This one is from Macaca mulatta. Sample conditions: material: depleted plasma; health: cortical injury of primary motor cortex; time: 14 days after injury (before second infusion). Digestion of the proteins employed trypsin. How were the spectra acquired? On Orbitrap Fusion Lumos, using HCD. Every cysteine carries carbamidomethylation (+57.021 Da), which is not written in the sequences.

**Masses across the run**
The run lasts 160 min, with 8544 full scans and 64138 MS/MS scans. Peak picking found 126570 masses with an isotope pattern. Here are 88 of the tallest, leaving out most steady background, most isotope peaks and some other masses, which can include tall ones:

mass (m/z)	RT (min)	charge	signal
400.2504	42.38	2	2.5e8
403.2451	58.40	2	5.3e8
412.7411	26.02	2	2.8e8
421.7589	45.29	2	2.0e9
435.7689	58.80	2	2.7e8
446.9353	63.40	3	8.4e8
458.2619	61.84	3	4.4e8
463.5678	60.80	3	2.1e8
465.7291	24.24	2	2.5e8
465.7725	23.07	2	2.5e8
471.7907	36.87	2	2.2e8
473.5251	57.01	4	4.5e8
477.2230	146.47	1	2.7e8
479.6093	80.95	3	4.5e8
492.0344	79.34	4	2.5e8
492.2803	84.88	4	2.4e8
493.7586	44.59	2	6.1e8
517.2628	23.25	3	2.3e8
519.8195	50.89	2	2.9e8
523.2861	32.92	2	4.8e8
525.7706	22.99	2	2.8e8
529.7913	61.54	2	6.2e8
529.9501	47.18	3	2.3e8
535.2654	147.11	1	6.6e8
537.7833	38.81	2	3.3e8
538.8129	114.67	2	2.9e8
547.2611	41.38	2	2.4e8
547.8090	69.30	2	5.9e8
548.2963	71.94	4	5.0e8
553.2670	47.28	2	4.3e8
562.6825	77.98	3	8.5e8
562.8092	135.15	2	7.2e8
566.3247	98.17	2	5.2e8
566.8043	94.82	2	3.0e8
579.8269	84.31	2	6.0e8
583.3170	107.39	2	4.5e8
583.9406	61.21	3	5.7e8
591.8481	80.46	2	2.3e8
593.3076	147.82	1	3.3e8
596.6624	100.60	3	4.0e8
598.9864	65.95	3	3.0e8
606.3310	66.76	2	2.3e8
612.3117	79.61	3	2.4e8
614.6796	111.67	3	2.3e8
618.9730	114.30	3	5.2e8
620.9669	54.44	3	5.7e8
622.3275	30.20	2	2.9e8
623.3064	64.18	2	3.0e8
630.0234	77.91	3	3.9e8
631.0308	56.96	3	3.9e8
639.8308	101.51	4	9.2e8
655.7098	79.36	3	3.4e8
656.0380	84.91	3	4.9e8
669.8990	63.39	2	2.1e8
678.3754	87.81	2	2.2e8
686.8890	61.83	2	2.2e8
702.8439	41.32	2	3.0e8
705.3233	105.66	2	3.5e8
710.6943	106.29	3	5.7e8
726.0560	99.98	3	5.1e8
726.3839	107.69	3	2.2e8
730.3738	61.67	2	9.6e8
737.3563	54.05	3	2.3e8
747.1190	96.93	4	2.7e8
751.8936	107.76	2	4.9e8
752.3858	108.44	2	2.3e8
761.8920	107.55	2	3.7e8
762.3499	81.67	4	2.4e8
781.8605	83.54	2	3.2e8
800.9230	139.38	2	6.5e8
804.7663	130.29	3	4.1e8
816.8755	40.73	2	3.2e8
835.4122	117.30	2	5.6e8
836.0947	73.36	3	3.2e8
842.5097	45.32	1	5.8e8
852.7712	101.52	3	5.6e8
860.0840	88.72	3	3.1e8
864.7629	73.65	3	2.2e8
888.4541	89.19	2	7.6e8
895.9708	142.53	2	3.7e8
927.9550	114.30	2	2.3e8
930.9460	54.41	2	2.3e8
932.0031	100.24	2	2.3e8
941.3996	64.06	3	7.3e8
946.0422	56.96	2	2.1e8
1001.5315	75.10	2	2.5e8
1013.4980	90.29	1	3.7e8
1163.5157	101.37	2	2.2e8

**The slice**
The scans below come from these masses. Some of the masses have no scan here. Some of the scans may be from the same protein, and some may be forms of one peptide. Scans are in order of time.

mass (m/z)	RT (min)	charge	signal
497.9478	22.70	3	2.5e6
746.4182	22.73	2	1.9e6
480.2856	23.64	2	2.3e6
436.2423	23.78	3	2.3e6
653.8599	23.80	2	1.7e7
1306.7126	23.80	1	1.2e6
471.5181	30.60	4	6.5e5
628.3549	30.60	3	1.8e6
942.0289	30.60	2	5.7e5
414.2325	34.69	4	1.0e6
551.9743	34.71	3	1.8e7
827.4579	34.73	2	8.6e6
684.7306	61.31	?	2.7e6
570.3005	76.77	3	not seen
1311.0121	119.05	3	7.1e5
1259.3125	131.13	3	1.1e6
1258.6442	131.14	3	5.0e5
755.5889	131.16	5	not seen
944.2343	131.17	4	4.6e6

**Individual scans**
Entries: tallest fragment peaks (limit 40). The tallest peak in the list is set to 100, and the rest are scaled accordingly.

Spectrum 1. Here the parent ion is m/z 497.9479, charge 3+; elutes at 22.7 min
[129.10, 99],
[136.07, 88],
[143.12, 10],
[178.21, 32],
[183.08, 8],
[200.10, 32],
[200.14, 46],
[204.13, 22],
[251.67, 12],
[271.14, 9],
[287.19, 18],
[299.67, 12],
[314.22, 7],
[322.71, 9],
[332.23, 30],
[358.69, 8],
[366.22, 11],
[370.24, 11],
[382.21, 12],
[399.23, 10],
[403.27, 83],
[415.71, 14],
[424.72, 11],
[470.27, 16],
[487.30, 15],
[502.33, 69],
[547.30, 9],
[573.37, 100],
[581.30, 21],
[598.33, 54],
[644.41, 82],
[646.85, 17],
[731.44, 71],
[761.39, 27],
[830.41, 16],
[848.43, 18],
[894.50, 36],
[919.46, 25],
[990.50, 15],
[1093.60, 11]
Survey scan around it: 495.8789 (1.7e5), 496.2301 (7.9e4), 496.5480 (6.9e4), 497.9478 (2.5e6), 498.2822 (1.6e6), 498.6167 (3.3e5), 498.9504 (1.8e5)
Call: AKAQAQYSAAVAKGK
Match confidence: 99%
From: Inter-alpha-trypsin inhibitor heavy chain 4 (ITIH4, F7GAF7)
Identified fragments:
y6 573.37
y1-H2O 129.10
imm. Y 136.07
y4 403.27
y7 644.41
y8 731.44
y5 502.33
b6 598.33
b2 200.14
y9 894.50
internal-AQ 200.10
y3 332.23
b7 761.39
b9 919.46
y2 204.13
b6-NH3 581.30
y6^2 287.19
b8 848.43
y13^2 646.85
b5 470.27
b8-H2O 830.41
b10 990.50
b8-H2O^2 415.71
b6^2 299.67
y5^2 251.67
b4-NH3 382.21
y8^2 366.22
y11 1093.60
b8^2 424.72
internal-AVAK 370.24
b4 399.23
y11^2 547.30
internal-AQA 271.14
y7^2 322.71
y3-H2O 314.22

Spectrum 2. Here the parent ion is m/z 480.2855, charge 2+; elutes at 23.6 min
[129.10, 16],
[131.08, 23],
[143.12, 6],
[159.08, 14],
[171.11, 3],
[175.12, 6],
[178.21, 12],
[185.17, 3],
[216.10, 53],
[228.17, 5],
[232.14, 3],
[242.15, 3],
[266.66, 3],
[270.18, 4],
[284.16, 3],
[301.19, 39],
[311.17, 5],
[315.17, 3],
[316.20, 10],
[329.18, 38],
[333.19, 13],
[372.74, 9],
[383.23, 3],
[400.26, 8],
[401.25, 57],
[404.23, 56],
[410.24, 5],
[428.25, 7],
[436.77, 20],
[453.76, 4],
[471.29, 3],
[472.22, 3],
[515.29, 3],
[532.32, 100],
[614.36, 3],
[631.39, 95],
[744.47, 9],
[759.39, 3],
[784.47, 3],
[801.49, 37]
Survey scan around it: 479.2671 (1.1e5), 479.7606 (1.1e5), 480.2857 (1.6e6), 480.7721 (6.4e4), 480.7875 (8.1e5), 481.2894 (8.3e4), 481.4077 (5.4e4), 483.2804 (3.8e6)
Call: SAGLVKATGR
Match confidence: 99%
From: Inter-alpha-trypsin inhibitor heavy chain 4 (ITIH4, F7GAF7)
Identified fragments:
y5 532.32
y6 631.39
y8^2 401.25
y4 404.23
b3 216.10
a4 301.19
b4 329.18
y8 801.49
a2 131.08
y9^2 436.77
b2 159.08
y3 333.19
y6^2 316.20
y7^2 372.74
y7 744.47
a5 400.26
b5 428.25
y1 175.12
internal-GL-CO 143.12
b4-H2O 311.17
b5-H2O 410.24
internal-VK 228.17
internal-GLV 270.18
y5^2 266.66
internal-GL 171.11
y8-NH3 784.47
y2 232.14
internal-AGL 242.15
y5-NH3 515.29

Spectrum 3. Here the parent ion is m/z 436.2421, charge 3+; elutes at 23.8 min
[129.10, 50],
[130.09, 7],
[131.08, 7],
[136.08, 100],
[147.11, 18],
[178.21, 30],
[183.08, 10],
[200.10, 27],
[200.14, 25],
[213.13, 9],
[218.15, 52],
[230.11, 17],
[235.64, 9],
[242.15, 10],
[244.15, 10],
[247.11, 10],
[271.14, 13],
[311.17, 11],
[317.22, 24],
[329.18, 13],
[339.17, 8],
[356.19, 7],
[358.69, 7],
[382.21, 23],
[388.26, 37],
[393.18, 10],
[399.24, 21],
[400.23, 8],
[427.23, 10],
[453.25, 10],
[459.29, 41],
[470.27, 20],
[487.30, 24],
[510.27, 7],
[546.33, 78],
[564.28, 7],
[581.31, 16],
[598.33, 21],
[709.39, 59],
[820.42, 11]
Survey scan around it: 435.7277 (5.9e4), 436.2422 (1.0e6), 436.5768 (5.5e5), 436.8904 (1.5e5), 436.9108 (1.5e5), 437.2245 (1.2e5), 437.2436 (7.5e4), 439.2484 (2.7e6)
Relative to scan 1, the neutral mass is about 185.12 Da lighter. The peaks in common include that scan's b2, b4, b5 and b6. Shifted by that mass: that scan's y3 to 147.11 (y1 here), y4 to 218.15 (y2 here), y5 to 317.22 (y3 here), y6 to 388.26 (y4 here), y7 to 459.29 (y5 here).
Call: AKAQAQYSAAVAK
Match confidence: 99%
From: Inter-alpha-trypsin inhibitor heavy chain 4 (ITIH4, F7GAF7)
Identified fragments:
imm. Y 136.08
y6 546.33
y7 709.39
y2 218.15
y1-H2O 129.10
y5 459.29
y4 388.26
internal-AQ 200.10
b2 200.14
y3 317.22
b4-NH3 382.21
b6 598.33
b4 399.24
b5 470.27
y1 147.11
internal-SAA 230.11
b6-NH3 581.31
internal-SAAV 329.18
internal-AQA 271.14
y8-NH3 820.42
internal-YSAA 393.18
internal-AAV 242.15
b5-NH3 453.25
b5^2 235.64
y10-NH3^2 510.27
y1-NH3 130.09

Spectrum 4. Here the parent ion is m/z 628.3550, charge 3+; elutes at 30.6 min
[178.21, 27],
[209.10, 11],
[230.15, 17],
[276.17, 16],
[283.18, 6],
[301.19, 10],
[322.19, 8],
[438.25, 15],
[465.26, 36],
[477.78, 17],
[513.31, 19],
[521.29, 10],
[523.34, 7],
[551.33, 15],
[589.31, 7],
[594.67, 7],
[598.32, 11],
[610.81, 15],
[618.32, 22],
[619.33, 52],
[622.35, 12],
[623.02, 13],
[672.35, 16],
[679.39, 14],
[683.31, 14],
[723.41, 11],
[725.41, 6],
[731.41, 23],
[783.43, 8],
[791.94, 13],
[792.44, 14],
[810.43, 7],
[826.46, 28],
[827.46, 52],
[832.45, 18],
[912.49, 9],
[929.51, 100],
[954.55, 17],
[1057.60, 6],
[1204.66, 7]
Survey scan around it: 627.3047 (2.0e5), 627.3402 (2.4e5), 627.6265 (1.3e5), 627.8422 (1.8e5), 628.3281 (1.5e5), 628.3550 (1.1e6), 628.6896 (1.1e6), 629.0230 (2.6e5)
Call: TKAHIQFKPTLSQQQK
Match confidence: 99%
From: Inter-alpha-trypsin inhibitor heavy chain 4 (ITIH4, F7GAF7)
Identified fragments:
y8 929.51
y14^2 827.46
y8^2 465.26
b7 826.46
y6 731.41
y5 618.32
y7 832.45
b8 954.55
b2 230.15
b8^2 477.78
b5^2 276.17
b5 551.33
b4 438.25
y13^2 isotope 792.44
b6 679.39
y13^2 791.94
precursor-H2O^3 622.35
y12^2 723.41
internal-AH 209.10
b3 301.19
y13-NH3^2 783.43
internal-AHI 322.19
y10 1204.66
a5 523.34
b3-H2O 283.18
y9 1057.60

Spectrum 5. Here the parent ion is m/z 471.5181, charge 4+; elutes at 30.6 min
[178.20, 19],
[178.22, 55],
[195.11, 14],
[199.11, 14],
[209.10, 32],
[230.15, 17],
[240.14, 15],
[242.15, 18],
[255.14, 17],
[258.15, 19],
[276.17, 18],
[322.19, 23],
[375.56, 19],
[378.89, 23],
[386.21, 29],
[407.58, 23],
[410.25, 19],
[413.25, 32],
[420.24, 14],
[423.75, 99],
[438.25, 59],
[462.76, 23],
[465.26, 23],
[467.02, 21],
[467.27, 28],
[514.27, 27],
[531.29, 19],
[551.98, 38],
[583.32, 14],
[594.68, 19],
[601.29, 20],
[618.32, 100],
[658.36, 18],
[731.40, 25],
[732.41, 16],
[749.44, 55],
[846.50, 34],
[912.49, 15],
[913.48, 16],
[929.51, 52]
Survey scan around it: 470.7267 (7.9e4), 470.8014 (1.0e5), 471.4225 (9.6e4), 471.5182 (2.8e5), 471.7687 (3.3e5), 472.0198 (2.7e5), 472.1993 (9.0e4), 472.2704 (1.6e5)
The same neutral mass as scan 4, in a different charge state and at about the same time. Shared peaks include that scan's b2, b4, b5^2, y5, y6, y8 and y8^2.
Call: TKAHIQFKPTLSQQQK
Match confidence: 99%
From: Inter-alpha-trypsin inhibitor heavy chain 4 (ITIH4, F7GAF7)
Identified fragments:
y5 618.32
b4 438.25
y8 929.51
y14^3 551.98
internal-AH 209.10
y3-NH3 386.21
precursor-NH3^4 467.27
y4-NH3 514.27
y6 731.40
internal-AHI 322.19
y8^2 465.26
precursor-H2O^4 467.02
y5-NH3 601.29
a4 410.25
y15^3 594.68
y2-NH3 258.15
y4 531.29
y11-NH3^2 658.36
b5^2 276.17
internal-IQ 242.15
b2 230.15
b13-NH3^2 732.41
y8-NH3 912.49
b4-H2O 420.24
internal-PT 199.11

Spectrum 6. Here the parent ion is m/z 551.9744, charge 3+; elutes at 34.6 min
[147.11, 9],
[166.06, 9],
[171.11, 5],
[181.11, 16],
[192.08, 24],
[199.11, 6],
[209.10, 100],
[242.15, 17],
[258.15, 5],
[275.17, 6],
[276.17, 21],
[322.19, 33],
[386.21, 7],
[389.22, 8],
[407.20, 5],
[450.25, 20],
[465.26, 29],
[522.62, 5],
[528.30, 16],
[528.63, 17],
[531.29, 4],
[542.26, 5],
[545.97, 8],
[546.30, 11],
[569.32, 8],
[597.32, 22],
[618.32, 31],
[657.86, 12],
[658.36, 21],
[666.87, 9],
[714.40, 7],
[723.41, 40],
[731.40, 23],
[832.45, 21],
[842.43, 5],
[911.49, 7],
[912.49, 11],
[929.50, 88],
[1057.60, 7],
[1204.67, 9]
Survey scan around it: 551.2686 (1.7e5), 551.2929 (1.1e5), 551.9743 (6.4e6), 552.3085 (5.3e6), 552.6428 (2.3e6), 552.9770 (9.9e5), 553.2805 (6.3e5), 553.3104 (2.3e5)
Against scan 4, the neutral mass is about 229.14 Da lighter. Recurring here: scan 4's y5, y6, y7, y8, y8^2, y9, y10 and y12^2. Shifted by that mass: scan 4's b4 to 209.10 (b2 here), b5 to 322.19 (b3 here), b6 to 450.25 (b4 here), b7 to 597.32 (b5 here).
Call: AHIQFKPTLSQQQK
Match confidence: 99%
From: Inter-alpha-trypsin inhibitor heavy chain 4 (ITIH4, F7GAF7)
Identified fragments:
b2 209.10
y8 929.50
y12^2 723.41
b3 322.19
y5 618.32
y8^2 465.26
y6 731.40
b5 597.32
y7 832.45
y11-NH3^2 658.36
internal-FK 276.17
b4 450.25
internal-IQ 242.15
y13^3 isotope 528.63
a2 181.11
y13^3 528.30
y11-H2O^2 657.86
y8-NH3 912.49
precursor-NH3^3 546.30
y11^2 666.87
y10 1204.67
y1 147.11
precursor-H2O^3 545.97
a5 569.32
internal-IQF 389.22
y8-H2O 911.49
y9 1057.60
y12-H2O^2 714.40
y2 275.17
internal-PT 199.11
internal-PT-CO 171.11
y2-NH3 258.15
y4 531.29

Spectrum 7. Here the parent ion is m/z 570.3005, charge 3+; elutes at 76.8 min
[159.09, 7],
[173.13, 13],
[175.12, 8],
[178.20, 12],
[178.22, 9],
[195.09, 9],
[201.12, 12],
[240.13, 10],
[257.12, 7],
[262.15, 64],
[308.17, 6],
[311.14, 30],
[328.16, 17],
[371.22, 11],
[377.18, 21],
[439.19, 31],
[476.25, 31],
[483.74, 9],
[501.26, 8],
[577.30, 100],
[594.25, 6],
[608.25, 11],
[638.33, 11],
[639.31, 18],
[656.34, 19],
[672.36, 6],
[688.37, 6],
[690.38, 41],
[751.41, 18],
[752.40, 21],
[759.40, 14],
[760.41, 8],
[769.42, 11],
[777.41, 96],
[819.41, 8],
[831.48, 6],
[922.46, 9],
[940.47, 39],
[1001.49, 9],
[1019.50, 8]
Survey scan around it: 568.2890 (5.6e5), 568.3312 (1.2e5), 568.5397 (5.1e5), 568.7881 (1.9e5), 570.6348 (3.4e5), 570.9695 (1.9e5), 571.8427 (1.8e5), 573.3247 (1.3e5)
Call: QKNGIDIYSLTVDSR
Match confidence: 99%
From: Inter-alpha-trypsin inhibitor heavy chain 4 (ITIH4, F7GAF7)
Identified fragments:
y5 577.30
y7 777.41
y2 262.15
y6 690.38
y8 940.47
y4 476.25
b7-NH3 752.40
y3 377.18
b6 656.34
b6-NH3 639.31
b7-H2O 751.41
y7-H2O 759.40
internal-SL-CO 173.13
internal-SL 201.12
b7 769.42
b6-H2O 638.33
b2-NH3 240.13
y1 175.12
b9-H2O^2 501.26

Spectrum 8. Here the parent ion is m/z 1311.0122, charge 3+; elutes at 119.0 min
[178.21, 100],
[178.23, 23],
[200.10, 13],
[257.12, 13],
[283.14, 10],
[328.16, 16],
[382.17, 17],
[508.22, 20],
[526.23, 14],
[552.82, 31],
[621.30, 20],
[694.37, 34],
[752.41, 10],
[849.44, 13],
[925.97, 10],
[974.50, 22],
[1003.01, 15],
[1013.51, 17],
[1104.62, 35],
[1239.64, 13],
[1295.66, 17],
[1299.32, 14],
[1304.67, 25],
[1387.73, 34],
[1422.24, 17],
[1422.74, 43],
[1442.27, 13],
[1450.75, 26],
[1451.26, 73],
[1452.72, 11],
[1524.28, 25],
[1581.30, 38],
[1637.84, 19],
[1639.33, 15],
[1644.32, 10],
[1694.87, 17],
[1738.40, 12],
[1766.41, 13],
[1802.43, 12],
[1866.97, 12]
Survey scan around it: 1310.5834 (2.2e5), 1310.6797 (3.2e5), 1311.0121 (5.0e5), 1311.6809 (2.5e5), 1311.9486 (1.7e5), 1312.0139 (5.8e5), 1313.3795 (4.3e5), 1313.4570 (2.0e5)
Call: QAGAAGSLLNFGPGVLSSGQLGPPGPPN(+0.98)APDHAALHPFRR via the M+1 peak
Match confidence: 90%
From: a variant or close relative of Inter-alpha-trypsin inhibitor heavy chain 4 (ITIH4, F7GAF7)
Identified fragments:
y29^2 isotope 1451.26
y28^2 isotope 1422.74
y31^2 1581.30
y9 1104.62
y12^2 694.37
y12 1387.73
y9^2 552.82
y29^2 1450.75
precursor-H2O^3 1304.67
y30^2 1524.28
y18^2 974.50
y32^2 1637.84
b5-NH3 382.17
y25^2 1295.66
y28^2 1422.24
b11-NH3 1013.51
b4 328.16
y19^2 1003.01
b7-NH3 526.23
b3 257.12
y35^2 1766.41
b2 200.10
y17^2 925.97

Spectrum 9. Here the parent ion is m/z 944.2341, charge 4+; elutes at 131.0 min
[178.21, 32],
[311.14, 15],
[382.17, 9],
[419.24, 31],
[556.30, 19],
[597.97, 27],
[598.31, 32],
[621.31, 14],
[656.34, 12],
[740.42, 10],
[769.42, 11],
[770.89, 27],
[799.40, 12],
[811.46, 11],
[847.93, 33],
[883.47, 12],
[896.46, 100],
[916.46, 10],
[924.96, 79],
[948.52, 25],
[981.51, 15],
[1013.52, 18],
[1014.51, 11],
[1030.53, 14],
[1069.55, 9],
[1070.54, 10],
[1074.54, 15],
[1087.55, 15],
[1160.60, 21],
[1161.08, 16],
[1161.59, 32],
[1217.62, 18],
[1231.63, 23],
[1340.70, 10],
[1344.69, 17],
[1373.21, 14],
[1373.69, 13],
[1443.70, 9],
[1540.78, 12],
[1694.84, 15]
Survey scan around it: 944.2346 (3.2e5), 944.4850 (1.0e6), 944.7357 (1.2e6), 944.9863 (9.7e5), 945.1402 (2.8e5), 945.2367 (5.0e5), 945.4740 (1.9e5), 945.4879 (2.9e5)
Call: QAGAAGSLLNFGPGVLSSGQLGPPGPPN(+0.98)APDHAALHPFR
Match confidence: 95%
From: a variant or close relative of Inter-alpha-trypsin inhibitor heavy chain 4 (ITIH4, F7GAF7)
Identified fragments:
y17^2 896.46
y18^2 924.96
y16^2 847.93
y17^3 isotope 598.31
y23^2 isotope 1161.59
y3 419.24
y14^2 770.89
y17^3 597.97
y8 948.52
y11 1231.63
y10 1160.60
y4 556.30
b11-NH3 1013.52
y24^2 1217.62
y23^2 1161.08
y16 1694.84
y19^2 981.51
b12 1087.55
b4-NH3 311.14
b11 1030.53
y14 1540.78
y15^2 799.40
b10 883.47
b8 656.34
y7 811.46
b9 769.42
b12-H2O isotope 1070.54
y6 740.42
b15 1340.70
b5-NH3 382.17
b12-H2O 1069.55
y13 1443.70

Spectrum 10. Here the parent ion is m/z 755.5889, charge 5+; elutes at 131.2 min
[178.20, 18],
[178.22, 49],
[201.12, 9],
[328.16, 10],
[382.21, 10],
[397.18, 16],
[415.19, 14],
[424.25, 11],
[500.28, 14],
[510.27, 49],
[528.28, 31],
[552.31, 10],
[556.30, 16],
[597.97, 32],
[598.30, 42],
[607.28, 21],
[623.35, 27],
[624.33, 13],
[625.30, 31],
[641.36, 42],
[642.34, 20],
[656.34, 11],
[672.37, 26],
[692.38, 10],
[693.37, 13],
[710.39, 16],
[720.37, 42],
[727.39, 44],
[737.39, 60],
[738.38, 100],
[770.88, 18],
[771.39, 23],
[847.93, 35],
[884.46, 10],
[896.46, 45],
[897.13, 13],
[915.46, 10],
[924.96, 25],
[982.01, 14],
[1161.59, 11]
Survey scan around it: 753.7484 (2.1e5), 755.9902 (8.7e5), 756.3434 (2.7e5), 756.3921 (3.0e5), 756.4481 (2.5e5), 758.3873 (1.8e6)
Call: QAGAAGSLLNFGPGVLSSGQLGPPGPPN(+0.98)APDHAALHPFR
Match confidence: 35%
From: a variant or close relative of Inter-alpha-trypsin inhibitor heavy chain 4 (ITIH4, F7GAF7), if the peptide is right
Identified fragments:
y17^2 896.46
y17^3 isotope 598.30
y16^2 847.93
y17^3 597.97
y18^2 924.96
y14^2 isotope 771.39
y14^2 770.88
y4 556.30
b8 656.34
y28^3 915.46
b4 328.16

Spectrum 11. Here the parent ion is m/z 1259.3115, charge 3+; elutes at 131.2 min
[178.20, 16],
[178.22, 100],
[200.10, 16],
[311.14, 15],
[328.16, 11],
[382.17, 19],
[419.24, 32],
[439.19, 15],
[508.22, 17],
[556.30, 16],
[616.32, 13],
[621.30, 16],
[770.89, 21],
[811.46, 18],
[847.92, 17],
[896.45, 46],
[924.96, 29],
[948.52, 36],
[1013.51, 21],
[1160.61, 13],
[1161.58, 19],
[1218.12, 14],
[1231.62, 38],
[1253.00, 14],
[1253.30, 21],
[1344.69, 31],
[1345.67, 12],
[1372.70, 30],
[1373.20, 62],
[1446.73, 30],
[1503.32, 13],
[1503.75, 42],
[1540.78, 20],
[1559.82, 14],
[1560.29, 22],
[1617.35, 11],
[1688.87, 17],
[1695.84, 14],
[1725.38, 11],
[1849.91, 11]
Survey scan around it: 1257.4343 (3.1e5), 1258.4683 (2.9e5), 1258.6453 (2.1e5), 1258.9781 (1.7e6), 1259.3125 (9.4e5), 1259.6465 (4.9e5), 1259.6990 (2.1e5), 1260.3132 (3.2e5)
Call: QAGAAGSLLNFGPGVLSSGQLGPPGPPN(+0.98)APDHAALHPFR via the M+2 peak
Match confidence: 90%
From: a variant or close relative of Inter-alpha-trypsin inhibitor heavy chain 4 (ITIH4, F7GAF7)
Identified fragments:
y28^2 isotope 1373.20
y17^2 896.45
y11 1231.62
y8 948.52
y3 419.24
y28^2 1372.70
y18^2 924.96
b11-NH3 1013.51
y14^2 770.89
y14 1540.78
b5-NH3 382.17
y7 811.46
y16^2 847.92
b2 200.10
y4 556.30
b6-NH3 439.19
b4-NH3 311.14
y31^2 1559.82
y10 1160.61
y11^2 616.32
b4 328.16

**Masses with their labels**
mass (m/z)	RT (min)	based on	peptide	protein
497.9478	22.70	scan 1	AKAQAQYSAAVAKGK	ITIH4
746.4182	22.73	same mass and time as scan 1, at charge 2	AKAQAQYSAAVAKGK	ITIH4
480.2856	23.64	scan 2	SAGLVKATGR	ITIH4
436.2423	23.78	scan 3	AKAQAQYSAAVAK	ITIH4
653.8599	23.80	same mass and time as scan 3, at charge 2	AKAQAQYSAAVAK	ITIH4
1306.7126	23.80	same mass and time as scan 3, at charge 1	AKAQAQYSAAVAK	ITIH4
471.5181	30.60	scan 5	TKAHIQFKPTLSQQQK	ITIH4
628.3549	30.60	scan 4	TKAHIQFKPTLSQQQK	ITIH4
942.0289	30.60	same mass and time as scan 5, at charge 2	TKAHIQFKPTLSQQQK	ITIH4
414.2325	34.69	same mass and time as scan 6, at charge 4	AHIQFKPTLSQQQK	ITIH4
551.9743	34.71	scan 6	AHIQFKPTLSQQQK	ITIH4
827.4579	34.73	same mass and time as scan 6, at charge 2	AHIQFKPTLSQQQK	ITIH4
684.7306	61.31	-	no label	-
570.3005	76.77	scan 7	QKNGIDIYSLTVDSR	ITIH4
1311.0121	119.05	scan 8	QAGAAGSLLNFGPGVLSSGQLGPPGPPN(+0.98)APDHAALHPFRR via the M+1 peak	a variant or close relative of ITIH4
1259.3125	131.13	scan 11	QAGAAGSLLNFGPGVLSSGQLGPPGPPN(+0.98)APDHAALHPFR via the M+2 peak	a variant or close relative of ITIH4
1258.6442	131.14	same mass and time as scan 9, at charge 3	QAGAAGSLLNFGPGVLSSGQLGPPGPPN(+0.98)APDHAALHPFR	a variant or close relative of ITIH4
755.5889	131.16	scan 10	QAGAAGSLLNFGPGVLSSGQLGPPGPPN(+0.98)APDHAALHPFR (only a guess)	a variant or close relative of ITIH4, if the peptide is right
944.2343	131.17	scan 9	QAGAAGSLLNFGPGVLSSGQLGPPGPPN(+0.98)APDHAALHPFR	a variant or close relative of ITIH4

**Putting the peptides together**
- Scans 1, 2, 3, 4, 5, 6, 7, 8, 9 and 11: 8 peptides of Inter-alpha-trypsin inhibitor heavy chain 4 (ITIH4, F7GAF7) or of its close relatives. Scan 10 may belong here too.